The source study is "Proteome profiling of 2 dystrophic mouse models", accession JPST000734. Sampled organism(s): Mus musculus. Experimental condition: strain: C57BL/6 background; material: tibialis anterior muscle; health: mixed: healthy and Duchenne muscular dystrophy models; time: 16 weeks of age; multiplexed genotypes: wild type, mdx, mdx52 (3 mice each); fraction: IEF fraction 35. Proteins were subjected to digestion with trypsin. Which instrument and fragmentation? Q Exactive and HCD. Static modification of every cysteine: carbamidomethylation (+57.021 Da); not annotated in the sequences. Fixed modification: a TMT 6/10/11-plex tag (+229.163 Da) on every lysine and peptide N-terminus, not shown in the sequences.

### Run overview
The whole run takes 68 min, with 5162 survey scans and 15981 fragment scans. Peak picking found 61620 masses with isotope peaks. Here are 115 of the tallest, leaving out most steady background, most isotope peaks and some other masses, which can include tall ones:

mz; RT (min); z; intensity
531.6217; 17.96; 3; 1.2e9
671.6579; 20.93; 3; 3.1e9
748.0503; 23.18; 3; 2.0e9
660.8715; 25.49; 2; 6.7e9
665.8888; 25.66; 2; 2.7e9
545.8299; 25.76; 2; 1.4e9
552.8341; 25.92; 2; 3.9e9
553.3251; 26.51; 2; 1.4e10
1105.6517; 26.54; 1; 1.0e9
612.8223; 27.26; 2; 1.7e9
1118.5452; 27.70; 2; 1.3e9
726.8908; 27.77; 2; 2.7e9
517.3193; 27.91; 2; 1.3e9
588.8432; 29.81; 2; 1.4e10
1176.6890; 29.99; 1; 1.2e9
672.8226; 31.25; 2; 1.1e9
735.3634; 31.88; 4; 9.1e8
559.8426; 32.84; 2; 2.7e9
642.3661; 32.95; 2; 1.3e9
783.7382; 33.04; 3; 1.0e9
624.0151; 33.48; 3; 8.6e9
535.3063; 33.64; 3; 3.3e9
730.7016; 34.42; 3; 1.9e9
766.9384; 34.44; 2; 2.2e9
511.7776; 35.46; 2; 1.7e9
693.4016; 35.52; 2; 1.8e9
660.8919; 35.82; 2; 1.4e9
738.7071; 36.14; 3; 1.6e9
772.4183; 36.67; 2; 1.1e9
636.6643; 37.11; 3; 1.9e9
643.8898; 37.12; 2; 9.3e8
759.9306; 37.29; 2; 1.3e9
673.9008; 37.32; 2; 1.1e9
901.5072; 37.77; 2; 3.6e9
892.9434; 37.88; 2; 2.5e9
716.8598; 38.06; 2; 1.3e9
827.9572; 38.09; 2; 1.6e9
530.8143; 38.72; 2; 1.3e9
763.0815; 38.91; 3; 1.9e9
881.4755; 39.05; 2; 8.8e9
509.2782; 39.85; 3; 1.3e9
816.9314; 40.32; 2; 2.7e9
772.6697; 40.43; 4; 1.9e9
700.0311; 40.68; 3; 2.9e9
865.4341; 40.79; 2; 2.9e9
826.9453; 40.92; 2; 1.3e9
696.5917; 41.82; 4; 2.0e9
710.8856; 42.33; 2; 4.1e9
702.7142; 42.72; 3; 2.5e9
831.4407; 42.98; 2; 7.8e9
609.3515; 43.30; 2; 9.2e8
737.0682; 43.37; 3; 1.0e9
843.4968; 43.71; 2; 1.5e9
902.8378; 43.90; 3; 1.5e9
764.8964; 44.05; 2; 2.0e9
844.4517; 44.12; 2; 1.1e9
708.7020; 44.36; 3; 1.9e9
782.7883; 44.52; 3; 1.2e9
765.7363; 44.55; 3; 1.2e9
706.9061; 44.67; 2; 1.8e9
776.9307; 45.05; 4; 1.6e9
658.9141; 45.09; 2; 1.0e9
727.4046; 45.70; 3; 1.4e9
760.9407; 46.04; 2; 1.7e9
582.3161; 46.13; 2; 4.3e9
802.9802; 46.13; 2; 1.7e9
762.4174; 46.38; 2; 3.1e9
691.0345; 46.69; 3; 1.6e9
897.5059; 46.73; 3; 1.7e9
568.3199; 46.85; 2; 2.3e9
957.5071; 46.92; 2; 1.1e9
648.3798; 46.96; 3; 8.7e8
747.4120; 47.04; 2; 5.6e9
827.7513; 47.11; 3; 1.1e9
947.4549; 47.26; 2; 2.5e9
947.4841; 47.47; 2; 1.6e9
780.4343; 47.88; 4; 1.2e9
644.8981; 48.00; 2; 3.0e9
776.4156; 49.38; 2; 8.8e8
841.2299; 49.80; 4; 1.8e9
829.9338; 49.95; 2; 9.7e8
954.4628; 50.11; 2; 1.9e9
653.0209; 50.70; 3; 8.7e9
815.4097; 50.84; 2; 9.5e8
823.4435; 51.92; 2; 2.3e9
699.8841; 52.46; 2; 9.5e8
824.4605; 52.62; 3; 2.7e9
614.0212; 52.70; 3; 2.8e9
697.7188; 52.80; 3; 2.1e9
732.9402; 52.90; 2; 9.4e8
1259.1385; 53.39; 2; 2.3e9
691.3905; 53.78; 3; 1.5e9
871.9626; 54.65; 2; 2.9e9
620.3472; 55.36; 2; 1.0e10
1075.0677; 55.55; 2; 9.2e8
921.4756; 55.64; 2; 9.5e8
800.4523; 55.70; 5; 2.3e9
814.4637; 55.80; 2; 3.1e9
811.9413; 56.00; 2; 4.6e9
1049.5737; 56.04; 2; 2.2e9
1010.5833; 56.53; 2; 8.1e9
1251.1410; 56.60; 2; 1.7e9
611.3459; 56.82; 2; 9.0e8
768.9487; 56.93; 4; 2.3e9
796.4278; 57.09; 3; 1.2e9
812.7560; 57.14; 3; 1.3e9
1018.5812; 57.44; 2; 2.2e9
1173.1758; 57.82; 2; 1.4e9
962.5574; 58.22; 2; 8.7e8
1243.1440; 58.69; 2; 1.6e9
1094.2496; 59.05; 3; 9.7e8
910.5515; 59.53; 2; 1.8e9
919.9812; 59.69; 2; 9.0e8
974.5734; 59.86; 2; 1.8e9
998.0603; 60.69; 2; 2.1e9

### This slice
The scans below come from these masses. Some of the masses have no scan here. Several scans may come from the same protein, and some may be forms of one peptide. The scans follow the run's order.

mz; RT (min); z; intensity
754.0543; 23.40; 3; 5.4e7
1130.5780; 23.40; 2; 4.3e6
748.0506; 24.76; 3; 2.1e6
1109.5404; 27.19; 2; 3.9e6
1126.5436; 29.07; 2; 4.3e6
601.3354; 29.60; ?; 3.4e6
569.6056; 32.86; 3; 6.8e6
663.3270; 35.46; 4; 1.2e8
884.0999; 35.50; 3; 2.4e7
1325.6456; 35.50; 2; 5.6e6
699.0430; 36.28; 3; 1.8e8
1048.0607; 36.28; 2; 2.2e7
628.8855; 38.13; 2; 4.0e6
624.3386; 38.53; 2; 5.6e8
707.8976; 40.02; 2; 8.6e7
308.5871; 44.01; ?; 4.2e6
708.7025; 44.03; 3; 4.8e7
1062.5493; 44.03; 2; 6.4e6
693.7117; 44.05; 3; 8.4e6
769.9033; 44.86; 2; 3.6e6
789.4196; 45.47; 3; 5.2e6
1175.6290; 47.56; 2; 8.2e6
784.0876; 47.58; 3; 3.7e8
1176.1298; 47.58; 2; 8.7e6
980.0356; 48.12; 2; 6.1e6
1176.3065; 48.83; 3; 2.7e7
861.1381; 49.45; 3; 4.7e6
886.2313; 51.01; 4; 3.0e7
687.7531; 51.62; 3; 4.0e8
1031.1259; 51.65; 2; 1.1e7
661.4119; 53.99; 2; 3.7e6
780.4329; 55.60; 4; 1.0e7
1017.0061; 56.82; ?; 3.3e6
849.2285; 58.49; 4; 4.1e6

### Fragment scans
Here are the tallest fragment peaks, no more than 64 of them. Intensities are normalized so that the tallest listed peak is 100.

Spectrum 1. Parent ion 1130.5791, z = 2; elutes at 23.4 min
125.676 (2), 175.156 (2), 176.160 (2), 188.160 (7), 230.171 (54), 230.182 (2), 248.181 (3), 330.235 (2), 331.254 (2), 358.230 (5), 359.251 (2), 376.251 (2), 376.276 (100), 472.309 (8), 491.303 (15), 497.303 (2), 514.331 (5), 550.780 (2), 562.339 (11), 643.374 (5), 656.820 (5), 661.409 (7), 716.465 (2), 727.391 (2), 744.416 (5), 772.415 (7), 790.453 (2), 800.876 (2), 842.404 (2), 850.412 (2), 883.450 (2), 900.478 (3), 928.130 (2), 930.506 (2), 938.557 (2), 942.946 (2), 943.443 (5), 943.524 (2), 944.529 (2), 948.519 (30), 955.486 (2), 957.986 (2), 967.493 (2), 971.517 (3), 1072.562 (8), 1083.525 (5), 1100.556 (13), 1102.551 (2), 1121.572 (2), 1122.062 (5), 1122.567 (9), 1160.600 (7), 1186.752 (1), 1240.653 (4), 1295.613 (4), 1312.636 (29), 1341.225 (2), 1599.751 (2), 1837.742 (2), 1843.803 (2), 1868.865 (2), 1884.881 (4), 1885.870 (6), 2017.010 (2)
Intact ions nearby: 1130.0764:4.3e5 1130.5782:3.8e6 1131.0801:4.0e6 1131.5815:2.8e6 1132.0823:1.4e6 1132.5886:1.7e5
Ion assignments: 376.276 [y1], 491.303 [y2], 562.339 [y3], 661.409 [y4], 790.453 [y5], 948.519 [y7], 1160.600 [y9], 358.230 [b1], 514.331 [b2], 643.374 [b3], 772.415 [b4], 900.478 [b5], 971.517 [b6], 1100.556 [b7], 1312.636 [b9], 656.820 [b9++], 1599.751 [b12], 1884.881 [b15], 942.946 [b15++], 359.251 [y1-NH3], 930.506 [y7-H2O], 800.876 [y13-NH3++], 497.303 [b2-NH3], 883.450 [b5-NH3], 1083.525 [b7-NH3], 1295.613 [b9-NH3], 330.235 [a1], 943.524 [a6], 1072.562 [a7], 1121.572 [parent-H2O++], 1122.062 [parent-NH3++], 230.171 [intact tag], 944.529 [a6 isotope], 1122.567 [parent-NH3++ isotope], 1885.870 [b15 isotope]
Leading candidate: QREEQAEPDGTEVADK
Match confidence: 99%
Protein: Myosin-4 (Myh4, Q5SX39) (or a close relative)

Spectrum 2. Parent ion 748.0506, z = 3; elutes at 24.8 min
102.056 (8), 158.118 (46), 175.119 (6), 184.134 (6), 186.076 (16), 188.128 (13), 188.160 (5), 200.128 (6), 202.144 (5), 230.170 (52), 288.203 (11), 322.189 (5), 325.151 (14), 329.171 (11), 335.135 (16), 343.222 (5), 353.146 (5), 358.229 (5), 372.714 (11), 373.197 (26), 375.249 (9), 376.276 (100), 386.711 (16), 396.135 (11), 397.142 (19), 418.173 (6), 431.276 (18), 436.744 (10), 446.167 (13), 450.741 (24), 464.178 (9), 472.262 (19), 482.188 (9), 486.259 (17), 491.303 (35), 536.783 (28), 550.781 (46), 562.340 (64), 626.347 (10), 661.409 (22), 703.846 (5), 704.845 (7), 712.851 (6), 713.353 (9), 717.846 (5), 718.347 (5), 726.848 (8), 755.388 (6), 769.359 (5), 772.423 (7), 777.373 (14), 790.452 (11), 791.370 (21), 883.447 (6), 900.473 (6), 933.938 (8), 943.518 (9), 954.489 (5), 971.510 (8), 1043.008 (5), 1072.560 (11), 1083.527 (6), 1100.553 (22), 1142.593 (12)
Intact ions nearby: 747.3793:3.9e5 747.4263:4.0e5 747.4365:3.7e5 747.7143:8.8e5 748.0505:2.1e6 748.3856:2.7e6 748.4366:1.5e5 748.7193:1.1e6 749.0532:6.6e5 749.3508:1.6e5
Against scan 1, this peptide measures about 18.01 Da lighter. The peaks in common include scan 1's b5, b6, b7, y1, y2, y3, y4 and y5. Shifted by that mass, divided by the ion's charge: scan 1's b15++ to 933.938, y9 to 1142.593.
Ion assignments: 376.276 [y1], 491.303 [y2], 562.340 [y3], 661.409 [y4], 790.452 [y5], 1142.593 [y9], 358.229 [b1], 322.189 [b3++], 386.711 [b4++], 900.473 [b5], 450.741 [b5++], 971.510 [b6], 486.259 [b6++], 1100.553 [b7], 550.781 [b7++], 726.848 [b11++], 791.370 [b12++], 933.938 [b15++], 626.347 [b3-NH3], 755.388 [b4-NH3], 883.447 [b5-NH3], 954.489 [b6-NH3], 1083.527 [b7-NH3], 717.846 [b11-H2O++], 943.518 [a6], 1072.560 [a7], 353.146 [internal PD(-h2o)GT], 482.188 [internal PD(-h2o)GTE], 102.056 [imm. E], 230.170 [intact tag], 718.347 [b11-H2O++ isotope]
Leading candidate: QREEQAEPD(-h2o)GTEVADK
Match confidence: 75%
Other candidates: QREEQAEPDGT(-h2o)EVADK, 10%
Protein: Myosin-4 (Myh4, Q5SX39) (or a close relative)

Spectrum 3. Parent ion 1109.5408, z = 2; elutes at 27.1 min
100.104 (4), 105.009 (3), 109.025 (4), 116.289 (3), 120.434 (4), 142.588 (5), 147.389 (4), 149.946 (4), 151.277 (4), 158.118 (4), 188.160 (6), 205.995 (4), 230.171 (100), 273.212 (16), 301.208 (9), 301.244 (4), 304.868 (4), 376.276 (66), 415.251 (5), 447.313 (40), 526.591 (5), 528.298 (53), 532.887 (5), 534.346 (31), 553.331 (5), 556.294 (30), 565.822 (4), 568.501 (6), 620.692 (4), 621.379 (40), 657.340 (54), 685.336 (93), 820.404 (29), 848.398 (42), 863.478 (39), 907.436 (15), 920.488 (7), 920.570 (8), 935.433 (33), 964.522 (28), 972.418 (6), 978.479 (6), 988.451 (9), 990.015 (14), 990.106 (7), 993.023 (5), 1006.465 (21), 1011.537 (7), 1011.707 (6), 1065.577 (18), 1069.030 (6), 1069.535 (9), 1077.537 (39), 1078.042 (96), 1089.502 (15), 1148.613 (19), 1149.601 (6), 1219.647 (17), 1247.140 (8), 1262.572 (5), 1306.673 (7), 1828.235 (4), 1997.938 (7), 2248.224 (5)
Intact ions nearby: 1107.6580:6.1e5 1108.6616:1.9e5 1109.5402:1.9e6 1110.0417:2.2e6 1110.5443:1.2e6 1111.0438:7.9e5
Ion assignments: 376.276 [y1], 447.313 [y2], 534.346 [y3], 621.379 [y4], 863.478 [y7], 964.522 [y8], 1065.577 [y9], 301.208 [b1], 556.294 [b4], 685.336 [b5], 848.398 [b6], 935.433 [b7], 1006.465 [b8], 1148.613 [y10-CH4SO], 1219.647 [y11-CH4SO], 1306.673 [y12-CH4SO], 988.451 [b8-H2O], 1089.502 [b9-CH4SO], 273.212 [a1], 528.298 [a4], 657.340 [a5], 820.404 [a6], 907.436 [a7], 978.479 [a8], 1077.537 [parent-CH4SO++], 230.171 [intact tag], 1078.042 [parent-CH4SO++ isotope]
Leading candidate: AD(-h2o)SAEYSAM(ox)TTGGQSSAK
Match confidence: 75%
Other candidates: ADS(-h2o)AEYSAM(ox)TTGGQSSAK, 10%
Protein: Myosin-binding protein C, slow-type (Mybpc1, Q6P6L5)

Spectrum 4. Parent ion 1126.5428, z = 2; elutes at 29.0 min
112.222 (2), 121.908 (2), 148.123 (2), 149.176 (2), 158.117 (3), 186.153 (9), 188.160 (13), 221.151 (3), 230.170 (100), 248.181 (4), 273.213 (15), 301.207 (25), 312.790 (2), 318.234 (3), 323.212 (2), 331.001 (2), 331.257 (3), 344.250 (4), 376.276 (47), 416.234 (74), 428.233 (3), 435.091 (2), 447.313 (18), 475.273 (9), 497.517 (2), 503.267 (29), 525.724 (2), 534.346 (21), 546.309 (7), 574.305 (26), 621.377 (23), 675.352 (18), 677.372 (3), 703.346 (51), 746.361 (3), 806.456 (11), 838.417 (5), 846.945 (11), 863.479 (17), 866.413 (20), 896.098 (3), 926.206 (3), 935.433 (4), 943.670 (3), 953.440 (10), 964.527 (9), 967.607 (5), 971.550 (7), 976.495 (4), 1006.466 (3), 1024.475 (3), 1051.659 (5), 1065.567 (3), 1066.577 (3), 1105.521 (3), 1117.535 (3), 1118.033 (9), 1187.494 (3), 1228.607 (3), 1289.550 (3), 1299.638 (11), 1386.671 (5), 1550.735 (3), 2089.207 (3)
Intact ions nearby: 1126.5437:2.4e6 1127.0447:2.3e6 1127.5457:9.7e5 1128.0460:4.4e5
Ion assignments: 376.276 [y1], 447.313 [y2], 534.346 [y3], 621.377 [y4], 806.456 [y6], 863.479 [y7], 964.527 [y8], 1065.567 [y9], 1228.607 [y10], 1299.638 [y11], 1386.671 [y12], 301.207 [b1], 416.234 [b2], 503.267 [b3], 574.305 [b4], 703.346 [b5], 866.413 [b6], 953.440 [b7], 1024.475 [b8], 935.433 [b7-H2O], 1006.466 [b8-H2O], 273.213 [a1], 475.273 [a3], 546.309 [a4], 675.352 [a5], 838.417 [a6], 1117.535 [parent-H2O++], 1118.033 [parent-NH3++], 230.170 [intact tag], 1066.577 [y9 isotope]
Leading candidate: ADSAEYSAM(diox)TTGGQSSAK
Match confidence: 90%
Protein: Myosin-binding protein C, slow-type (Mybpc1, Q6P6L5)

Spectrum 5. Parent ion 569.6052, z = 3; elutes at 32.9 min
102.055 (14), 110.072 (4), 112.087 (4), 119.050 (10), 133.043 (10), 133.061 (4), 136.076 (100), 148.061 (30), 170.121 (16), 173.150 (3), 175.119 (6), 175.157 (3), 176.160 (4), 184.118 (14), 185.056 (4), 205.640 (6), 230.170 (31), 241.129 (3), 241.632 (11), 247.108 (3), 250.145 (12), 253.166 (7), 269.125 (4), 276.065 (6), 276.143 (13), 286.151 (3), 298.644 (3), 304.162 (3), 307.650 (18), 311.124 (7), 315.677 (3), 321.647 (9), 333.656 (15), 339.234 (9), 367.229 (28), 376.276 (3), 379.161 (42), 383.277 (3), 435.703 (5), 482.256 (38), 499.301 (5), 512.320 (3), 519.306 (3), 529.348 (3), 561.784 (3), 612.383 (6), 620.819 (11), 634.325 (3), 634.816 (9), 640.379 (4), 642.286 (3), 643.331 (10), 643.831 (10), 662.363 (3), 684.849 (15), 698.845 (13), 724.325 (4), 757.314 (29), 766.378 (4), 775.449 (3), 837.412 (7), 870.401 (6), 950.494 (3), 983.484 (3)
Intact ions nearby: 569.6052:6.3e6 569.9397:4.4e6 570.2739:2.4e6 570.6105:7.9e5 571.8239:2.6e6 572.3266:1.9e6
Ion assignments: 148.061 [y1], 311.124 [y2], 724.325 [y5], 837.412 [y6], 950.494 [y7], 367.229 [b1], 184.118 [b1++], 482.256 [b2], 241.632 [b2++], 642.286 [b3], 321.647 [b3++], 757.314 [b4], 379.161 [b4++], 870.401 [b5], 435.703 [b5++], 983.484 [b6], 634.816 [b8++], 698.845 [b9++], 561.784 [b7-NH3++], 339.234 [a1], 276.065 [internal DC], 286.151 [internal RE], 383.277 [internal LLR], 512.320 [internal LLRE], 102.055 [imm. E], 110.072 [imm. H], 112.087 [imm. R-NH3], 133.043 [imm. C(cam)], 136.076 [imm. Y], 230.170 [intact tag]
Leading candidate: HDCDLLREQYE
Match confidence: 99%
Protein: Myosin-4 (Myh4, Q5SX39) (or a close relative)

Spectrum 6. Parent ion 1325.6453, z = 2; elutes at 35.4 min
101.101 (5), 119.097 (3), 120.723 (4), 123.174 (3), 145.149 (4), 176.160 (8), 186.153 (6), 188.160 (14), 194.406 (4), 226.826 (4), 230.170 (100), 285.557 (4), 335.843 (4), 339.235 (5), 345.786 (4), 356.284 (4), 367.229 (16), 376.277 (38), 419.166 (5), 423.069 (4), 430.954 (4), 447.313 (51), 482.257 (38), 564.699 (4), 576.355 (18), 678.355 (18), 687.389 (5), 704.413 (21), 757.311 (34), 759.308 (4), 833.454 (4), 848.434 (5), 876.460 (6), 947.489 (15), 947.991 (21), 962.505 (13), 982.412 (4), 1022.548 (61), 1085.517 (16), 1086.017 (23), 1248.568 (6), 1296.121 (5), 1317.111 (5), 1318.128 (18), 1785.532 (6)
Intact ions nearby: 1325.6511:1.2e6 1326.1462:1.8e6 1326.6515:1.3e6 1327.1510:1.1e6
Compared with scan 5, the neutral mass is about 943.48 Da heavier. The peaks in common include that scan's b1, b2 and b4.
Ion assignments: 376.277 [y1], 447.313 [y2], 576.355 [y3], 704.413 [y4], 833.454 [y5], 962.505 [y6], 947.489 [y13++], 367.229 [b1], 482.257 [b2], 757.311 [b4], 687.389 [y4-NH3], 339.235 [a1], 230.170 [intact tag], 947.991 [y13++ isotope]
Leading candidate: HDCDLLREQYEEEQEAK
Match confidence: 99%
Protein: Myosin-4 (Myh4, Q5SX39) (or a close relative)

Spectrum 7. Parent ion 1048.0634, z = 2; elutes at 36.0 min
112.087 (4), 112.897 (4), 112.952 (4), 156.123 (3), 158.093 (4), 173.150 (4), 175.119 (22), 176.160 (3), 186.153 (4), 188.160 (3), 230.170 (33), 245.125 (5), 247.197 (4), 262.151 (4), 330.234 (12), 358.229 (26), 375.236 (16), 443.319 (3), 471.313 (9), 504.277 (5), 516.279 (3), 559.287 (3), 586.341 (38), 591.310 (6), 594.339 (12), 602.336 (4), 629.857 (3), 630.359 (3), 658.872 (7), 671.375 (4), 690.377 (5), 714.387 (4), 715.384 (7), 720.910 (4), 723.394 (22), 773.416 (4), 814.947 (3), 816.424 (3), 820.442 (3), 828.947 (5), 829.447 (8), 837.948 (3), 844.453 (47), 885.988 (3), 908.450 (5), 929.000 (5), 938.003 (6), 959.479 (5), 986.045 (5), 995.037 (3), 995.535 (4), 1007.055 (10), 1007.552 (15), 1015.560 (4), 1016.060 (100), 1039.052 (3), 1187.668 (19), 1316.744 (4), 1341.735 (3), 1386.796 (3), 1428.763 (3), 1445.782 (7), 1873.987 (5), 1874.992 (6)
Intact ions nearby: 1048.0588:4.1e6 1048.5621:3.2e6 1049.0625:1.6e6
Ion assignments: 175.119 [y1], 262.151 [y2], 375.236 [y3], 504.277 [y4], 591.310 [y5], 690.377 [y6], 908.450 [y8], 358.229 [b1], 471.313 [b2], 586.341 [b3], 715.384 [b4], 1187.668 [b6], 629.857 [b7++], 158.093 [y1-NH3], 245.125 [y2-NH3], 773.416 [y7-CH4SO], 844.453 [y8-CH4SO], 959.479 [y9-CH4SO], 1316.744 [y10-CH4SO], 1445.782 [y11-CH4SO], 1341.735 [b8-CH4SO], 330.234 [a1], 443.319 [a2], 1016.060 [parent-CH4SO++], 1039.052 [parent-H2O++], 602.336 [internal DEK], 112.087 [imm. R-NH3], 230.170 [intact tag], 630.359 [b7++ isotope]
Leading candidate: QLDEKDAM(ox)VSQ(deam)LSR
Match confidence: 99%
Protein: Myosin-4 (Myh4, Q5SX39)

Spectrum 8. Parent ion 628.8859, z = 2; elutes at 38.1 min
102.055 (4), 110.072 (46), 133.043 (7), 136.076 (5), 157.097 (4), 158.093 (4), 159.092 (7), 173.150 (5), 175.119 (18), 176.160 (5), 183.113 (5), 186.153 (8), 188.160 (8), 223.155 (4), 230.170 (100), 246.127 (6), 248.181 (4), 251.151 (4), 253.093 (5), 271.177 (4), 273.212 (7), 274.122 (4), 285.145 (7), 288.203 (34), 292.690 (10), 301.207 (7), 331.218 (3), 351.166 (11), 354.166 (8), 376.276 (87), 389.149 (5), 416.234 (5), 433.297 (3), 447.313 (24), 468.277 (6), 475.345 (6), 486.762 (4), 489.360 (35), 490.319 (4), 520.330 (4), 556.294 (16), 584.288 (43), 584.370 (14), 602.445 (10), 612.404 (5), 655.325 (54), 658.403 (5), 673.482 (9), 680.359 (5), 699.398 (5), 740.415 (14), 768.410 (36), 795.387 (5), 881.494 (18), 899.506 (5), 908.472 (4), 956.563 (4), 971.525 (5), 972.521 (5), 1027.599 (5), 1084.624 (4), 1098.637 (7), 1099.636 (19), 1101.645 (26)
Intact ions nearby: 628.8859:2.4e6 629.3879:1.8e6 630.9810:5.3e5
Ion assignments: 376.276 [y1], 489.360 [y2], 602.445 [y3], 673.482 [y4], 956.563 [y7], 301.207 [b1], 416.234 [b2], 584.288 [b4], 655.325 [b5], 768.410 [b6], 881.494 [b7], 273.212 [a1], 556.294 [a4], 740.415 [a6], 230.170 [intact tag]
Leading candidate: ADGE(-h2o)AILK
Match confidence: 75%
Other candidates: AD(-h2o)GEAILK, 10%
Protein: Spermine synthase (Sms, P97355)

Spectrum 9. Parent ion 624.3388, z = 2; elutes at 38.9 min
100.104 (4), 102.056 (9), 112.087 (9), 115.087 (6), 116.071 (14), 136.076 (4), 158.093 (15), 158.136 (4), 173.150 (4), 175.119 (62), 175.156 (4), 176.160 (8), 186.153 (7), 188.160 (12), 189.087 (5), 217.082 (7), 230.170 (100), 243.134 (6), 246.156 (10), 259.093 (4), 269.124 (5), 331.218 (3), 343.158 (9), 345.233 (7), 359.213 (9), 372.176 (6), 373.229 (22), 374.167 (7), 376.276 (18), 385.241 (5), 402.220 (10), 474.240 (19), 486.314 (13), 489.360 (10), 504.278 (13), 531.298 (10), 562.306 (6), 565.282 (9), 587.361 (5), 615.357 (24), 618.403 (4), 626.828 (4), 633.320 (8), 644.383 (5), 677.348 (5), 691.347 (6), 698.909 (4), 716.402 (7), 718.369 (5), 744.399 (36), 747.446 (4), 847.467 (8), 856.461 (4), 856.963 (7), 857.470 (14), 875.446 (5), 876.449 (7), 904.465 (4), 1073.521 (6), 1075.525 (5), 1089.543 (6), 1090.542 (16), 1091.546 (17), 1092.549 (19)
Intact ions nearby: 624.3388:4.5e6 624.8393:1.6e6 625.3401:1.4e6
Ion assignments: 175.119 [y1], 504.278 [y4], 633.320 [y5], 875.446 [y7], 373.229 [b1], 486.314 [b2], 615.357 [b3], 744.399 [b4], 158.093 [y1-NH3], 374.167 [y3-NH3], 345.233 [a1], 587.361 [a3], 716.402 [a4], 372.176 [internal LEE], 102.056 [imm. E], 112.087 [imm. R-NH3], 230.170 [intact tag]
Leading candidate: E(me)LEEISER
Match confidence: 45%
Other candidates: E(me)LEELSER, 45%
Protein: Myosin-4 (Myh4, Q5SX39) (or a close relative)

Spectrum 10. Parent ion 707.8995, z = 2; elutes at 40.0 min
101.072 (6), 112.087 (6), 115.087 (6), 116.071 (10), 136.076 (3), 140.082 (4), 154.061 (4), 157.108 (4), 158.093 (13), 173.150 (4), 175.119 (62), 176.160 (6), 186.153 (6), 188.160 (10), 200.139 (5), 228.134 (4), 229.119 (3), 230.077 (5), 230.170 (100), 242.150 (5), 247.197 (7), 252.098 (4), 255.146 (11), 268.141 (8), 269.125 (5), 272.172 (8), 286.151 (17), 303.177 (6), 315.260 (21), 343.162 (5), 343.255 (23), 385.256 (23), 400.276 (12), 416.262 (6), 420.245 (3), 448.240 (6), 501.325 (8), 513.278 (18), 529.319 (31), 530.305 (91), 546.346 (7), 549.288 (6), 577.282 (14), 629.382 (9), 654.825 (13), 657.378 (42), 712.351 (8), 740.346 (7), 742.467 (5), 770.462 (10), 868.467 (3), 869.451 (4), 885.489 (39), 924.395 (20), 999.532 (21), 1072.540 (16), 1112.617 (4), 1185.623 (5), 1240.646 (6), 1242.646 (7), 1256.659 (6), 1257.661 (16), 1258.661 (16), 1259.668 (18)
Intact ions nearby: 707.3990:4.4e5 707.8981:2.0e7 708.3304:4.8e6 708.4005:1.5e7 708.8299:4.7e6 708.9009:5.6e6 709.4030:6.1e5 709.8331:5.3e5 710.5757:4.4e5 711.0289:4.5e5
Ion assignments: 175.119 [y1], 303.177 [y2], 416.262 [y3], 530.305 [y4], 1072.540 [y9], 343.255 [b1], 400.276 [b2], 529.319 [b3], 657.378 [b4], 770.462 [b5], 885.489 [b6], 999.532 [b7], 1112.617 [b8], 157.108 [y1-H2O], 158.093 [y1-NH3], 286.151 [y2-NH3], 513.278 [y4-NH3], 869.451 [y7-NH3], 868.467 [b6-NH3], 315.260 [a1], 501.325 [a3], 629.382 [a4], 742.467 [a5], 200.139 [internal NL-CO], 228.134 [internal NL], 229.119 [internal ID], 230.077 [internal DN], 242.150 [internal QI], 343.162 [internal IDN], 101.072 [imm. Q], 112.087 [imm. R-NH3], 230.170 [intact tag]
Leading candidate: LGEQIDNLQR
Match confidence: 99%
Protein: Myosin-4 (Myh4, Q5SX39) (or a close relative)

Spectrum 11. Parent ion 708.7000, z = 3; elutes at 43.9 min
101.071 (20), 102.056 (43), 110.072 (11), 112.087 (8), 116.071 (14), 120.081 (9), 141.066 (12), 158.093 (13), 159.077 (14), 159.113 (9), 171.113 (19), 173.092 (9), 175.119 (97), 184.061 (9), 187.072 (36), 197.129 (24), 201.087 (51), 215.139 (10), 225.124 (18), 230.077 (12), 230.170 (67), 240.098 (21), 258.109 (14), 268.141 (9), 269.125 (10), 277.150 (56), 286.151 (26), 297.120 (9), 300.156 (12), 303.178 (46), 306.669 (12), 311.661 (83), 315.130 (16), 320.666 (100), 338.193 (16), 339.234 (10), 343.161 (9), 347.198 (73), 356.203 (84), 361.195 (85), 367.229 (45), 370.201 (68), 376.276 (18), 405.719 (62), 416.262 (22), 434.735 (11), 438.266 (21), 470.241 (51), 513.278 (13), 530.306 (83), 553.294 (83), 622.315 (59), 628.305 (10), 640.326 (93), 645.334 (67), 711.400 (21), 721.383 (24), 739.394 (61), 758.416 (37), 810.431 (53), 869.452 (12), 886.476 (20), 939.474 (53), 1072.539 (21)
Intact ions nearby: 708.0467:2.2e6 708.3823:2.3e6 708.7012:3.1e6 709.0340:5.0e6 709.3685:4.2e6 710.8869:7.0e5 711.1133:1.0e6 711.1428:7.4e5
Compared with scan 10, this peptide measures about 709.29 Da heavier. Recurring here: that scan's y1, y2, y3, y4 and y9.
Ion assignments: 175.119 [y1], 303.178 [y2], 416.262 [y3], 530.306 [y4], 645.334 [y5], 758.416 [y6], 886.476 [y7], 1072.539 [y9], 367.229 [b1], 438.266 [b2], 553.294 [b3], 277.150 [b3++], 640.326 [b4], 320.666 [b4++], 739.394 [b5], 370.201 [b5++], 810.431 [b6], 405.719 [b6++], 939.474 [b7], 470.241 [b7++], 158.093 [y1-NH3], 286.151 [y2-NH3], 513.278 [y4-NH3], 628.305 [y5-NH3], 869.452 [y7-NH3], 434.735 [y7-H2O++], 622.315 [b4-H2O], 311.661 [b4-H2O++], 721.383 [b5-H2O], 361.195 [b5-H2O++], 339.234 [a1], 711.400 [a5], 159.077 [internal AD-CO], 171.113 [internal VA], 173.092 [internal AE-CO], 187.072 [internal AD], 201.087 [internal AE], 230.077 [internal DN], 240.098 [internal EQ-H2O], 258.109 [internal EQ], 297.120 [internal GEQ-H2O], 300.156 [internal VAE], 315.130 [internal GEQ], 343.161 [internal IDN], 101.071 [imm. Q], 102.056 [imm. E], 110.072 [imm. H], 112.087 [imm. R-NH3], 230.170 [intact tag]
Leading candidate: HADSVAELGEQIDNLQR
Match confidence: 99%
Protein: Myosin-4 (Myh4, Q5SX39) (or a close relative)

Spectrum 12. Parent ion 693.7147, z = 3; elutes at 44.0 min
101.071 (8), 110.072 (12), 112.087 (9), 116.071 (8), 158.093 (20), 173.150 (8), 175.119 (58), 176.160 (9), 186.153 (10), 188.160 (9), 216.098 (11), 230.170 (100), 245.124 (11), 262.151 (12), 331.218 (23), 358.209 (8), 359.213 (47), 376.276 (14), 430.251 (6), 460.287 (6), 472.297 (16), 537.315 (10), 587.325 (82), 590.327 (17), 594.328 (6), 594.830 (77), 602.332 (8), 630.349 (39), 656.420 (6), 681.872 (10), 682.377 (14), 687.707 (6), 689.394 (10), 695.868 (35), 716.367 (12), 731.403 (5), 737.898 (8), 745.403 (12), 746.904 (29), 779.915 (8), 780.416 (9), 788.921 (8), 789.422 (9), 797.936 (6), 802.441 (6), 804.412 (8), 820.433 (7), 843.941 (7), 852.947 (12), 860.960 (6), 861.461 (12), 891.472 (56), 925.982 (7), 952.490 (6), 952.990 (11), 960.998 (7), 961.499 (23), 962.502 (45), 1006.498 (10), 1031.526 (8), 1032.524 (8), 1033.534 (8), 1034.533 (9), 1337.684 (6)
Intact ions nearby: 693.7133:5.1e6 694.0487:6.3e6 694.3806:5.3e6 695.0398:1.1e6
Ion assignments: 175.119 [y1], 262.151 [y2], 590.327 [y5], 689.394 [y6], 820.433 [y7], 891.472 [y8], 1006.498 [y9], 682.377 [y10++], 746.904 [y11++], 804.412 [y12++], 860.960 [y13++], 359.213 [b1], 472.297 [b2], 587.325 [b3], 716.367 [b4], 537.315 [b5++], 594.830 [b6++], 630.349 [b7++], 695.868 [b8++], 745.403 [b9++], 788.921 [b10++], 852.947 [b11++], 158.093 [y1-NH3], 245.124 [y2-NH3], 358.209 [y3-NH3], 737.898 [y11-H2O++], 779.915 [b10-H2O++], 843.941 [b11-H2O++], 331.218 [a1], 687.707 [parent-H2O+++], 216.098 [internal SQ], 602.332 [internal DEK], 101.071 [imm. Q], 112.087 [imm. R-NH3], 230.170 [intact tag], 780.416 [b10-H2O++ isotope], 789.422 [b10++ isotope], 861.461 [y13++ isotope]
Leading candidate: Q(deam)LDEKDAMVSQLSR
Match confidence: 90%
Protein: Myosin-4 (Myh4, Q5SX39)

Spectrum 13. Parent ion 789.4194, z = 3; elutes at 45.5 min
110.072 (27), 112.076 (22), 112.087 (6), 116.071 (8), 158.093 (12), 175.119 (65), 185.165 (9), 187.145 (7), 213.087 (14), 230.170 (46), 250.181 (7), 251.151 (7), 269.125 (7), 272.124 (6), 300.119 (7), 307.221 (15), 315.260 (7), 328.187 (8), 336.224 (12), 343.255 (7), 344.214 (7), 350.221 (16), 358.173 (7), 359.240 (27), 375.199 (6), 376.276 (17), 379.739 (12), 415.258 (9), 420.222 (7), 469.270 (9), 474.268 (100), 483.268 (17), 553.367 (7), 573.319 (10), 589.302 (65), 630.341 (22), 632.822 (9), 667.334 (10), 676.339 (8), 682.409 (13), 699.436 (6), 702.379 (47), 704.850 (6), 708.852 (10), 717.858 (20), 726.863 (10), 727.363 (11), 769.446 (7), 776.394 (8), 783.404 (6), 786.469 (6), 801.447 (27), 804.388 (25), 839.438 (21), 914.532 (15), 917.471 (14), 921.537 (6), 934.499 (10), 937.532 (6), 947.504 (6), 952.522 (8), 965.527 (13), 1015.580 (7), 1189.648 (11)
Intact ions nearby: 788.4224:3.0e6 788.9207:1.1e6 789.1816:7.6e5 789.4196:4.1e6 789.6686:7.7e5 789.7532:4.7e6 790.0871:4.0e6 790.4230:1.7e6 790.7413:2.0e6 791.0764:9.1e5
Ion assignments: none made
Leading candidate: unidentified

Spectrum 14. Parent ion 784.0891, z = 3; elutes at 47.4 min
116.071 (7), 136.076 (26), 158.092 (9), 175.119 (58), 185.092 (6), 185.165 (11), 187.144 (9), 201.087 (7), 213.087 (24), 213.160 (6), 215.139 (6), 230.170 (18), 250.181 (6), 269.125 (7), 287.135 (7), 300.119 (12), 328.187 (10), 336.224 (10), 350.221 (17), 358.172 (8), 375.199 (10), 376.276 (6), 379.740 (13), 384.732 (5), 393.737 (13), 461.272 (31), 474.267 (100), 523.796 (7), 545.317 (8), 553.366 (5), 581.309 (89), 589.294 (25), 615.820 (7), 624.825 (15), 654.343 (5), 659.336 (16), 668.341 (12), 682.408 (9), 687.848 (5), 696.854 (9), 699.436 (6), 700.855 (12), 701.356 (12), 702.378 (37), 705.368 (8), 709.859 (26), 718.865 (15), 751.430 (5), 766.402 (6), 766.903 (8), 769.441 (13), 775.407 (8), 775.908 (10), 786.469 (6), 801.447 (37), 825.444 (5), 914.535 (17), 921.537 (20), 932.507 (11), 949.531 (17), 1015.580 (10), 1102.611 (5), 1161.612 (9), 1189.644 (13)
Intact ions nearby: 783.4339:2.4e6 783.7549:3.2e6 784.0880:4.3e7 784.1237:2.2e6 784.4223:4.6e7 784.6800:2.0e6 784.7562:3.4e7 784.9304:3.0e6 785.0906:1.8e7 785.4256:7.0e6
Ion assignments: 175.119 [y1], 375.199 [y3], 474.267 [y4], 589.294 [y5], 702.378 [y6], 801.447 [y7], 914.535 [y8], 1015.580 [y9], 1102.611 [y10], 1189.644 [y11], 250.181 [b2++], 699.436 [b4], 350.221 [b4++], 786.469 [b5], 393.737 [b5++], 949.531 [b6], 523.796 [b7++], 1161.612 [b8], 581.309 [b8++], 624.825 [b9++], 668.341 [b10++], 718.865 [b11++], 775.407 [b12++], 158.092 [y1-NH3], 287.135 [y2-NH3], 358.172 [y3-NH3], 553.366 [b3-NH3], 682.408 [b4-NH3], 769.441 [b5-NH3], 384.732 [b5-H2O++], 932.507 [b6-NH3], 615.820 [b9-H2O++], 659.336 [b10-H2O++], 709.859 [b11-H2O++], 766.402 [b12-H2O++], 921.537 [a6], 185.092 [internal PD-CO], 185.165 [internal LV-CO], 187.144 [internal TL-CO], 201.087 [internal AE], 213.087 [internal PD], 213.160 [internal LV], 215.139 [internal TL], 300.119 [internal PDS], 328.187 [internal VID], 136.076 [imm. Y], 230.170 [intact tag], 766.903 [b12-H2O++ isotope], 775.908 [b12++ isotope]
Leading candidate: IRAESYPDSSTLVIDVAER
Match confidence: 99%
Protein: Myosin-binding protein C, slow-type (Mybpc1, Q6P6L5)

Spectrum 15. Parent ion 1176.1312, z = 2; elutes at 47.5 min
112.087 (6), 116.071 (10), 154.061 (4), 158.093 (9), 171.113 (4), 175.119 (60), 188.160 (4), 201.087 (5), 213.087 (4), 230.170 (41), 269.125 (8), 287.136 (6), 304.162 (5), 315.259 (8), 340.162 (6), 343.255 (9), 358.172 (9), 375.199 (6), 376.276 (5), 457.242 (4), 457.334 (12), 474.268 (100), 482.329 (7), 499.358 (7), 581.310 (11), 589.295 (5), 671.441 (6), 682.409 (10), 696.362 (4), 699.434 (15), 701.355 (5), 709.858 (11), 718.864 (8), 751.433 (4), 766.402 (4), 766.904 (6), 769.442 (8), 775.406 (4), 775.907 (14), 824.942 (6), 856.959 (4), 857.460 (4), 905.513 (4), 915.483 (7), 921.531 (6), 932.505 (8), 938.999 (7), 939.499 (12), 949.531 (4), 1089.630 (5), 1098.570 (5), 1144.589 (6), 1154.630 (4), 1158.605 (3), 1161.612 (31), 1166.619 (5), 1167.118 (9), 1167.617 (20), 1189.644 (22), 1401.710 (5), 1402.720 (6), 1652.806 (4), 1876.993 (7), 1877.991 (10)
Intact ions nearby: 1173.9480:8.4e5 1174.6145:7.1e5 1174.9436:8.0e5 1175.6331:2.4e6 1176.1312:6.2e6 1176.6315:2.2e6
Ion assignments: 175.119 [y1], 304.162 [y2], 375.199 [y3], 474.268 [y4], 589.295 [y5], 1189.644 [y11], 343.255 [b1], 499.358 [b2], 699.434 [b4], 949.531 [b6], 1161.612 [b8], 718.864 [b11++], 775.406 [b12++], 824.942 [b13++], 1876.993 [b15], 938.999 [b15++], 158.093 [y1-NH3], 287.136 [y2-NH3], 358.172 [y3-NH3], 457.242 [y4-NH3], 482.329 [b2-NH3], 682.409 [b4-NH3], 769.442 [b5-NH3], 932.505 [b6-NH3], 1144.589 [b8-NH3], 709.858 [b11-H2O++], 766.402 [b12-H2O++], 315.259 [a1], 671.441 [a4], 921.531 [a6], 1166.619 [parent-H2O++], 1167.118 [parent-NH3++], 171.113 [internal VA], 201.087 [internal AE], 213.087 [internal PD], 112.087 [imm. R-NH3], 230.170 [intact tag], 766.904 [b12-H2O++ isotope], 775.907 [b12++ isotope], 939.499 [b15++ isotope], 1167.617 [parent-NH3++ isotope], 1877.991 [b15 isotope]
Leading candidate: IRAESYPDSSTLVIDVAER as its M+1 isotope
Match confidence: 99%
Protein: Myosin-binding protein C, slow-type (Mybpc1, Q6P6L5)

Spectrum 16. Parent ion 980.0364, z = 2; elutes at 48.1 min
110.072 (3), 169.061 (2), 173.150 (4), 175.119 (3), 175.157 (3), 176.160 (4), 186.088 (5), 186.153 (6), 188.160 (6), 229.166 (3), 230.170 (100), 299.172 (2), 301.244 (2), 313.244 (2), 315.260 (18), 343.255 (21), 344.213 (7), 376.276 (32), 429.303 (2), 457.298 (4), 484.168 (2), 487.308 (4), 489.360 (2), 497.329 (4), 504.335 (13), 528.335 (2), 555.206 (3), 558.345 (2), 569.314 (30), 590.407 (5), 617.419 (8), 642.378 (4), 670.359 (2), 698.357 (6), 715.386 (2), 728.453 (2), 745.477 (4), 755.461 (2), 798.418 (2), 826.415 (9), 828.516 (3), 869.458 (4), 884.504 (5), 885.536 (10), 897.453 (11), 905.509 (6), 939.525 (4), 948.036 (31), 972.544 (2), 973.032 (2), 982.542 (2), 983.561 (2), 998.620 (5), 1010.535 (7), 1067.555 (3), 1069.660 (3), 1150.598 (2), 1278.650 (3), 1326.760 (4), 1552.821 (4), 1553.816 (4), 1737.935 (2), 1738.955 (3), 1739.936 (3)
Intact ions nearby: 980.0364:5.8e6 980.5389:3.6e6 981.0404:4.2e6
Ion assignments: 376.276 [y1], 504.335 [y2], 617.419 [y3], 745.477 [y4], 343.255 [b1], 569.314 [b3], 698.357 [b4], 826.415 [b5], 897.453 [b6], 1010.535 [b7], 1067.555 [b8], 487.308 [y2-NH3], 728.453 [y4-NH3], 828.516 [y5-CH4SO], 885.536 [y6-CH4SO], 998.620 [y7-CH4SO], 1069.660 [y8-CH4SO], 1326.760 [y10-CH4SO], 1552.821 [y12-CH4SO], 1150.598 [b9-CH4SO], 1278.650 [b10-CH4SO], 315.260 [a1], 670.359 [a4], 798.418 [a5], 869.458 [a6], 982.542 [a7], 948.036 [parent-CH4SO++], 484.168 [internal ED(-h2o)EQ], 230.170 [intact tag], 1553.816 [y12-CH4SO isotope]
Leading candidate: IED(-h2o)EQALGM(ox)QLQK
Match confidence: 75%
Other candidates: IE(-h2o)DEQALGM(ox)QLQK, 15%
Protein: Myosin-4 (Myh4, Q5SX39) (or a close relative)

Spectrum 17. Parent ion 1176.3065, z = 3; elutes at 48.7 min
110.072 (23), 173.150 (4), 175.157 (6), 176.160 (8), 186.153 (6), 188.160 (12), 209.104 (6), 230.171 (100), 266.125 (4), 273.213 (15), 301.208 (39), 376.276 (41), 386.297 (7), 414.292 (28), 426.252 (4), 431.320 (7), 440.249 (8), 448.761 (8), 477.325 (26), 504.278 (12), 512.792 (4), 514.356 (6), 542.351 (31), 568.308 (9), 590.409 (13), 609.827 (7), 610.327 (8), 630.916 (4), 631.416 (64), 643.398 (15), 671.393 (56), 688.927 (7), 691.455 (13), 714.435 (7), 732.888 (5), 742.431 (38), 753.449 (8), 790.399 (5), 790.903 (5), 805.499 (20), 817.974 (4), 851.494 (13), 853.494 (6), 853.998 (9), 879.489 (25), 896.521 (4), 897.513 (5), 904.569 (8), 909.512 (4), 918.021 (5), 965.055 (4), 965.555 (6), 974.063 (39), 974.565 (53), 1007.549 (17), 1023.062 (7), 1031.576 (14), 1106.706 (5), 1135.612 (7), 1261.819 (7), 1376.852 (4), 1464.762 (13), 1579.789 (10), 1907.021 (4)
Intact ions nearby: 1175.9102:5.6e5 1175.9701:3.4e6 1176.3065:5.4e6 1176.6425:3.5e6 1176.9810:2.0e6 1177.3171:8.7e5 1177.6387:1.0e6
Ion assignments: 376.276 [y1], 477.325 [y2], 590.409 [y3], 691.455 [y4], 805.499 [y5], 904.569 [y6], 1261.819 [y7], 631.416 [y7++], 1376.852 [y8], 688.927 [y8++], 753.449 [y9++], 817.974 [y10++], 853.494 [y11++], 974.063 [y13++], 1031.576 [y14++], 301.208 [b1], 414.292 [b2], 542.351 [b3], 671.393 [b4], 742.431 [b5], 879.489 [b6], 440.249 [b6++], 1007.549 [b7], 504.278 [b7++], 1135.612 [b8], 568.308 [b8++], 1464.762 [b11], 732.888 [b11++], 1579.789 [b12], 790.399 [b12++], 965.055 [y13-H2O++], 965.555 [y13-NH3++], 1023.062 [y14-NH3++], 609.827 [b9-H2O++], 273.213 [a1], 386.297 [a2], 514.356 [a3], 643.398 [a4], 714.435 [a5], 851.494 [a6], 209.104 [internal AH], 266.125 [internal HQ], 110.072 [imm. H], 230.171 [intact tag], 610.327 [b9-H2O++ isotope], 790.903 [b12++ isotope], 853.998 [y11++ isotope], 974.565 [y13++ isotope]
Leading candidate: ALQEAHQQTLDDLQAEEDKVNTLTK as its M+1 isotope
Match confidence: 90%
Protein: Myosin-4 (Myh4, Q5SX39) (or a close relative)

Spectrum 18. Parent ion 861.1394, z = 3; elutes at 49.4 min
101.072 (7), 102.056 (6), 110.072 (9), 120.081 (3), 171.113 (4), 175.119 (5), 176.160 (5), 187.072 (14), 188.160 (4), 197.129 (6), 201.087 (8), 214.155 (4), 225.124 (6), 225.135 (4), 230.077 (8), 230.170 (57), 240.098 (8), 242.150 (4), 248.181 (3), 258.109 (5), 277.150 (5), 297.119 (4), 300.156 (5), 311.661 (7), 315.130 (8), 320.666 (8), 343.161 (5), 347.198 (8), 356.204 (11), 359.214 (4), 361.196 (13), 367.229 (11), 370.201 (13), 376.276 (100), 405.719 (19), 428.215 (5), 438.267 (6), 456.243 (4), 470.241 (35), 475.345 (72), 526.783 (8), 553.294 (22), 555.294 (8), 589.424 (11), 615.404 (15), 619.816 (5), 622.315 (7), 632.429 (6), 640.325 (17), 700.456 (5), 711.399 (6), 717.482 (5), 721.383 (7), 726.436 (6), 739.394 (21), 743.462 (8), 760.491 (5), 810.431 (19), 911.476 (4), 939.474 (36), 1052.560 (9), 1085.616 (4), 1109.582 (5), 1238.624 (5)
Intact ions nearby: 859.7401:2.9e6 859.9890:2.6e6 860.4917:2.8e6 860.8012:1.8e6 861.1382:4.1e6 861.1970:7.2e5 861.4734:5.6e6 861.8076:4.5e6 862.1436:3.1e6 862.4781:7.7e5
Against scan 11, the neutral mass is about 457.32 Da heavier. The peaks in common include that scan's b4, b4++, b5, b5++, b6, b6++, b7 and b7++. Shifted by that mass: scan 11's y2 to 760.491 (y4 here).
Ion assignments: 376.276 [y1], 475.345 [y2], 760.491 [y4], 367.229 [b1], 438.267 [b2], 553.294 [b3], 277.150 [b3++], 640.325 [b4], 320.666 [b4++], 739.394 [b5], 370.201 [b5++], 810.431 [b6], 405.719 [b6++], 939.474 [b7], 470.241 [b7++], 1052.560 [b8], 526.783 [b8++], 1109.582 [b9], 555.294 [b9++], 1238.624 [b10], 619.816 [b10++], 743.462 [y4-NH3], 1085.616 [y7-NH3], 622.315 [b4-H2O], 311.661 [b4-H2O++], 721.383 [b5-H2O], 361.196 [b5-H2O++], 711.399 [a5], 911.476 [a7], 171.113 [internal VA], 187.072 [internal AD], 201.087 [internal AE], 214.155 [internal QI-CO], 230.077 [internal DN], 240.098 [internal EQ-H2O], 242.150 [internal QI], 258.109 [internal EQ], 297.119 [internal GEQ-H2O], 300.156 [internal VAE], 315.130 [internal GEQ], 343.161 [internal IDN], 428.215 [internal LGEQ], 456.243 [internal IDNL], 101.072 [imm. Q], 102.056 [imm. E], 110.072 [imm. H], 230.170 [intact tag]
Leading candidate: HADSVAELGEQIDNLQ(deam)RVK
Match confidence: 90%
Protein: Myosin-4 (Myh4, Q5SX39) (or a close relative)

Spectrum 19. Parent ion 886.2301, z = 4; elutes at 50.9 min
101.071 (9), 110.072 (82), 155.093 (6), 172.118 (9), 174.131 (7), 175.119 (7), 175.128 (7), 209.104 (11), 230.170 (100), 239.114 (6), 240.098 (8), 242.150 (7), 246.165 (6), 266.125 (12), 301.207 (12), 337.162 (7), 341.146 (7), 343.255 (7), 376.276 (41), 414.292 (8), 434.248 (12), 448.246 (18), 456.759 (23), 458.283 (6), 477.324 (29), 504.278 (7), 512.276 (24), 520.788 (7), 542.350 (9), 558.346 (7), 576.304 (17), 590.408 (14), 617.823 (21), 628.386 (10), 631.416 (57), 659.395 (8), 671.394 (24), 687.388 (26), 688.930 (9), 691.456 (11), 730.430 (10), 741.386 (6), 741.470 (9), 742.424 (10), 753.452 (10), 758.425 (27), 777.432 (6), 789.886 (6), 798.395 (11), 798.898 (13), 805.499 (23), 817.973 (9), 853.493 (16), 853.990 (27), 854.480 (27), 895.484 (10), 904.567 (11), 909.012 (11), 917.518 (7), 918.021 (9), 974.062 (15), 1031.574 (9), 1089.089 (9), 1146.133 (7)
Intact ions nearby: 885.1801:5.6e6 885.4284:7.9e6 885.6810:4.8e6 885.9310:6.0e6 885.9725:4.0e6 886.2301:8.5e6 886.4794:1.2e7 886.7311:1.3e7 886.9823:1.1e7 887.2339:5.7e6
Ion assignments: 376.276 [y1], 477.324 [y2], 590.408 [y3], 691.456 [y4], 805.499 [y5], 904.567 [y6], 631.416 [y7++], 688.930 [y8++], 753.452 [y9++], 817.973 [y10++], 853.493 [y11++], 917.518 [y12++], 974.062 [y13++], 1031.574 [y14++], 1089.089 [y15++], 301.207 [b1], 414.292 [b2], 542.350 [b3], 671.394 [b4], 742.424 [b5], 895.484 [b6], 448.246 [b6++], 512.276 [b7++], 576.304 [b8++], 798.395 [b12++], 909.012 [y12-NH3++], 617.823 [b9-H2O++], 789.886 [b12-NH3++], 242.150 [internal LQ], 101.071 [imm. Q], 110.072 [imm. H], 230.170 [intact tag], 798.898 [b12++ isotope], 853.990 [y11++ isotope], 918.021 [y12++ isotope]
Leading candidate: ALQEAH(ox)QQTLDDLQAEEDKVNTLTK
Match confidence: 50%
Protein: Myosin-4 (Myh4, Q5SX39) (or a close relative), if the peptide is right

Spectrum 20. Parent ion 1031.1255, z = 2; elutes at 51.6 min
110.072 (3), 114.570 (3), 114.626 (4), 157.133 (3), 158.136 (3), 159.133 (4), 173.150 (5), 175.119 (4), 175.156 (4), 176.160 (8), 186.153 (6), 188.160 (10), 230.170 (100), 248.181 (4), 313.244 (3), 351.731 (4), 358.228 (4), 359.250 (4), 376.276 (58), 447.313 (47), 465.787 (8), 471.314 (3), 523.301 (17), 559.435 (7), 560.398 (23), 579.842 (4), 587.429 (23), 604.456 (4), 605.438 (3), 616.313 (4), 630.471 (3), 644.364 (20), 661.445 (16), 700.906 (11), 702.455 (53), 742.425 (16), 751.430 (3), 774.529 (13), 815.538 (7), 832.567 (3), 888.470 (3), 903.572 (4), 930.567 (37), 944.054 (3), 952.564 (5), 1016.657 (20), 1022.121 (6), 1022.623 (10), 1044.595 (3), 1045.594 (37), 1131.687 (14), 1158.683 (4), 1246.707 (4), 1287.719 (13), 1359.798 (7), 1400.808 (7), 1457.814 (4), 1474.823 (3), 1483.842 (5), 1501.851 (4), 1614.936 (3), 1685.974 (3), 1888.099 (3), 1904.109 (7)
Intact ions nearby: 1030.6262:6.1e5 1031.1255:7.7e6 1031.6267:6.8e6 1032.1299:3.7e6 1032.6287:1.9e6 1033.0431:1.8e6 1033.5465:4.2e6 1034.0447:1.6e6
Ion assignments: 376.276 [y1], 447.313 [y2], 560.398 [y3], 661.445 [y4], 774.529 [y5], 903.572 [y6], 1016.657 [y7], 1131.687 [y8], 1246.707 [y9], 1359.798 [y10], 1474.823 [y11], 587.429 [b1], 702.455 [b2], 815.538 [b3], 930.567 [b4], 1045.594 [b5], 1158.683 [b6], 579.842 [b6++], 1287.719 [b7], 644.364 [b7++], 1400.808 [b8], 700.906 [b8++], 1501.851 [b9], 751.430 [b9++], 1614.936 [b10], 1685.974 [b11], 359.250 [y1-NH3], 1483.842 [b9-H2O], 742.425 [b9-H2O++], 559.435 [a1], 1022.121 [parent-H2O++], 230.170 [intact tag], 1022.623 [parent-H2O++ isotope]
Leading candidate: KDIDDLELTLAK
Match confidence: 99%
Protein: Myosin-4 (Myh4, Q5SX39) (or a close relative)

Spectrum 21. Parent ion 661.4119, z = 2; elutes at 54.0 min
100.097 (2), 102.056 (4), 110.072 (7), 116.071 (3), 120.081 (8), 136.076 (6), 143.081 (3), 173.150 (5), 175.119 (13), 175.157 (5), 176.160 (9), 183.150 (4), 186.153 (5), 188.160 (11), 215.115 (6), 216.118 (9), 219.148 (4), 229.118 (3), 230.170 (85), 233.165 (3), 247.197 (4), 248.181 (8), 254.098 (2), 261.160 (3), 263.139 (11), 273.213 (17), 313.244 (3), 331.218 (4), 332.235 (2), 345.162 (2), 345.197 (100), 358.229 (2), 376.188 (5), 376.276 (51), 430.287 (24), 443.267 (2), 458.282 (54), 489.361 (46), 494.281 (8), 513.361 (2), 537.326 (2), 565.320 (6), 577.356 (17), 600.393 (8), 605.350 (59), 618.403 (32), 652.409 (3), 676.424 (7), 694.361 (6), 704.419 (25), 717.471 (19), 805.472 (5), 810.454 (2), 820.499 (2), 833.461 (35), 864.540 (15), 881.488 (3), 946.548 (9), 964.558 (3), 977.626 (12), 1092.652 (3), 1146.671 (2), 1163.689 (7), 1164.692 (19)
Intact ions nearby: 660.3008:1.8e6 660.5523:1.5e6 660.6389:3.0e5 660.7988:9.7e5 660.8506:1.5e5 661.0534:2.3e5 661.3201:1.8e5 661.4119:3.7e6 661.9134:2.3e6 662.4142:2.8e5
Ion assignments: 376.276 [y1], 489.361 [y2], 618.403 [y3], 717.471 [y4], 864.540 [y5], 977.626 [y6], 345.197 [b1], 458.282 [b2], 605.350 [b3], 704.419 [b4], 833.461 [b5], 946.548 [b6], 600.393 [y3-H2O], 430.287 [a2], 577.356 [a3], 676.424 [a4], 805.472 [a5], 652.409 [parent-H2O++], 229.118 [internal VE], 233.165 [internal LF-CO], 261.160 [internal LF], 376.188 [internal FVE], 102.056 [imm. E], 120.081 [imm. F], 230.170 [intact tag]
Leading candidate: DLFVELK
Match confidence: 99%
Protein: Glypican-4 (Gpc4, P51655)

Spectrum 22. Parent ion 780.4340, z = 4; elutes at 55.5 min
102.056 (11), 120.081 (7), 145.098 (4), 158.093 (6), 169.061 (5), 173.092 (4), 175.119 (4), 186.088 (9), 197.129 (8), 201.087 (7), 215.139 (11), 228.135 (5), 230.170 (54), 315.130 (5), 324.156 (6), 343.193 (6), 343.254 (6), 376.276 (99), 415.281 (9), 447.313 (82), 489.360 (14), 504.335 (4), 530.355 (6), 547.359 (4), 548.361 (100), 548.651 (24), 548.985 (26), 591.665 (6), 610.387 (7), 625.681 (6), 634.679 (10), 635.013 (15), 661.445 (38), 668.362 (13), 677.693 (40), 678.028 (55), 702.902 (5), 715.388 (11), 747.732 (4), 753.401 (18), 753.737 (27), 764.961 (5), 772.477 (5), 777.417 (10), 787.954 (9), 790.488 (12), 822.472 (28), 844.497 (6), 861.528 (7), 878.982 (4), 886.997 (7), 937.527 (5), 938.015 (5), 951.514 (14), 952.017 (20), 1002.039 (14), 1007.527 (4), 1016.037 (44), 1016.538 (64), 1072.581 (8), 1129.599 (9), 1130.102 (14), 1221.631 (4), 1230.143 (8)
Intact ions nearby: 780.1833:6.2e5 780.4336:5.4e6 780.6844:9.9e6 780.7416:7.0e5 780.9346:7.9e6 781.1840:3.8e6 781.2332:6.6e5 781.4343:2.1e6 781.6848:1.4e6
Ion assignments: 376.276 [y1], 447.313 [y2], 548.361 [y3], 661.445 [y4], 790.488 [y5], 861.528 [y6], 343.254 [b1], 415.281 [b3++], 764.961 [b9++], 822.472 [b10++], 548.651 [b10+++], 886.997 [b11++], 591.665 [b11+++], 951.514 [b12++], 634.679 [b12+++], 1016.037 [b13++], 677.693 [b13+++], 1072.581 [b14++], 715.388 [b14+++], 1129.599 [b15++], 753.401 [b15+++], 530.355 [y3-H2O], 772.477 [y5-H2O], 844.497 [y6-NH3], 1007.527 [b13-NH3++], 145.098 [internal TA-CO], 158.093 [internal NA-CO], 173.092 [internal TA], 186.088 [internal NA], 197.129 [internal LT-H2O], 201.087 [internal AE], 215.139 [internal LT], 228.135 [internal IN], 315.130 [internal NAE], 102.056 [imm. E], 230.170 [intact tag], 548.985 [b10+++ isotope], 635.013 [b12+++ isotope], 678.028 [b13+++ isotope], 753.737 [b15+++ isotope], 952.017 [b12++ isotope], 1016.538 [b13++ isotope], 1130.102 [b15++ isotope]
Leading candidate: IKELTERAEDEEEINAELTAK
Match confidence: 99%
Protein: Myosin-4 (Myh4, Q5SX39)

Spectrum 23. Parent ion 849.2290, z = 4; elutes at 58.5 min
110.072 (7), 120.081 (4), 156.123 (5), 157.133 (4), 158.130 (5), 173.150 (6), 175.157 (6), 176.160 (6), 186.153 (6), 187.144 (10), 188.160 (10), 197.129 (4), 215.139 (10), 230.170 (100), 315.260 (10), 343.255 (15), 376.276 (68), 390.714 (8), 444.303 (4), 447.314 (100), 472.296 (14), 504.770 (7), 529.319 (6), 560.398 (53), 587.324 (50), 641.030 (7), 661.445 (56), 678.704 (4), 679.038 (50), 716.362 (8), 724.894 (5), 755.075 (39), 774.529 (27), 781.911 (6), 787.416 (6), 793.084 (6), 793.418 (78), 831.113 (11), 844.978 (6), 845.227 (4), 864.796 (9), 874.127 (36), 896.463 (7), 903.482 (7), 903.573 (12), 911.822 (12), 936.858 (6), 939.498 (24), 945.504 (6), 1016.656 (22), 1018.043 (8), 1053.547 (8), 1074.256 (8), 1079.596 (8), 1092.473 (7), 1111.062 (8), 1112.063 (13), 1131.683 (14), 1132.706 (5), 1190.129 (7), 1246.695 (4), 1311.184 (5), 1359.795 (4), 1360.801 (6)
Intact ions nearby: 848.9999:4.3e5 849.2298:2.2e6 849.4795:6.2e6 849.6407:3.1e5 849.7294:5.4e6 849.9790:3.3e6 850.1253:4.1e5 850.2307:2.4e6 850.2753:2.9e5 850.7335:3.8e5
Compared with scan 20, the neutral mass is about 1332.65 Da heavier. Recurring here: scan 20's y2, y3, y4, y5, y6, y7, y8 and y10.
Ion assignments: 376.276 [y1], 447.314 [y2], 560.398 [y3], 661.445 [y4], 774.529 [y5], 903.573 [y6], 1016.656 [y7], 1131.683 [y8], 1359.795 [y10], 343.255 [b1], 472.296 [b2], 587.324 [b3], 716.362 [b4], 1092.473 [b7], 781.911 [b9++], 679.038 [b11+++], 755.075 [b13+++], 793.418 [b14+++], 831.113 [b15+++], 874.127 [b16+++], 911.822 [b17+++], 945.504 [b18+++], 315.260 [a1], 444.303 [a2], 844.978 [parent-NH3++++], 187.144 [internal LT-CO], 197.129 [internal LT-H2O], 215.139 [internal LT], 230.170 [intact tag], 845.227 [parent-NH3++++ isotope], 1360.801 [y10 isotope]
Leading candidate: LEDECSELKKDIDDLELTLAK
Match confidence: 99%
Protein: Myosin-4 (Myh4, Q5SX39) (or a close relative)

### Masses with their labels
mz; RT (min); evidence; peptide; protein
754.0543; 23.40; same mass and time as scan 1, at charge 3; QREEQAEPDGTEVADK; Myh4 (or a close relative)
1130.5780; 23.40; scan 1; QREEQAEPDGTEVADK; Myh4 (or a close relative)
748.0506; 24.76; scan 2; QREEQAEPD(-h2o)GTEVADK (site uncertain); Myh4 (or a close relative)
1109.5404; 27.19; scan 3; AD(-h2o)SAEYSAM(ox)TTGGQSSAK (site uncertain); Mybpc1
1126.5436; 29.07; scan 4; ADSAEYSAM(diox)TTGGQSSAK; Mybpc1
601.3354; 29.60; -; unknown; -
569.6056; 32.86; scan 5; HDCDLLREQYE; Myh4 (or a close relative)
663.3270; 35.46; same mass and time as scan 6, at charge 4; HDCDLLREQYEEEQEAK; Myh4 (or a close relative)
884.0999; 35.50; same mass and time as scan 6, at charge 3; HDCDLLREQYEEEQEAK; Myh4 (or a close relative)
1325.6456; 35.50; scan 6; HDCDLLREQYEEEQEAK; Myh4 (or a close relative)
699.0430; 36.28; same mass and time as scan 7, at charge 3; QLDEKDAM(ox)VSQ(deam)LSR; Myh4
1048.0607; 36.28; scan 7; QLDEKDAM(ox)VSQ(deam)LSR; Myh4
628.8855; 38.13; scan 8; ADGE(-h2o)AILK (site uncertain); Sms
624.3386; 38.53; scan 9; E(me)LEEISER (I or L uncertain); Myh4 (or a close relative)
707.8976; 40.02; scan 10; LGEQIDNLQR; Myh4 (or a close relative)
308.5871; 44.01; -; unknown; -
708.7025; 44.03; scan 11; HADSVAELGEQIDNLQR; Myh4 (or a close relative)
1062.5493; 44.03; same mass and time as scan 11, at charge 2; HADSVAELGEQIDNLQR; Myh4 (or a close relative)
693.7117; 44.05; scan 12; Q(deam)LDEKDAMVSQLSR; Myh4
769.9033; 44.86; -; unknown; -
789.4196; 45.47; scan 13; unknown; -
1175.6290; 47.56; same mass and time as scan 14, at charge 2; IRAESYPDSSTLVIDVAER; Mybpc1
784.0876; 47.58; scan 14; IRAESYPDSSTLVIDVAER; Mybpc1
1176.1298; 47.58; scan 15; IRAESYPDSSTLVIDVAER as its M+1 isotope; Mybpc1
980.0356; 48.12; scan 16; IED(-h2o)EQALGM(ox)QLQK (site uncertain); Myh4 (or a close relative)
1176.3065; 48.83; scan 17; ALQEAHQQTLDDLQAEEDKVNTLTK as its M+1 isotope; Myh4 (or a close relative)
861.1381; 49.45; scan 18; HADSVAELGEQIDNLQ(deam)RVK; Myh4 (or a close relative)
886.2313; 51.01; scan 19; ALQEAH(ox)QQTLDDLQAEEDKVNTLTK (only a guess); Myh4 (or a close relative), if the peptide is right
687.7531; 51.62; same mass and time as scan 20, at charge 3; KDIDDLELTLAK; Myh4 (or a close relative)
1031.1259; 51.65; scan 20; KDIDDLELTLAK; Myh4 (or a close relative)
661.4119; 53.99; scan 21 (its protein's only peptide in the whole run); DLFVELK; Gpc4 (rests on one peptide)
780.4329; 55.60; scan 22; IKELTERAEDEEEINAELTAK; Myh4
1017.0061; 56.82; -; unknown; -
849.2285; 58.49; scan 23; LEDECSELKKDIDDLELTLAK; Myh4 (or a close relative)

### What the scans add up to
- Scans 1, 2, 5, 6, 7, 9, 10, 11, 12, 16, 17, 18, 20, 22 and 23: 13 peptides of Myosin-4 (Myh4, Q5SX39). These scans cover residues 371-386, 923-943, 947-967, 1002-1026, 1098-1110, 1146-1153, 1200-1218, 1294-1307 and 1342-1358 of its 1939 residues. 11 of the peptides could also come from a close relative. Scan 19 may belong here too.
- Scans 3, 4, 14 and 15: 2 peptides of Myosin-binding protein C, slow-type (Mybpc1, Q6P6L5). These scans cover residues 409-426 and 574-592 of its 1124 residues.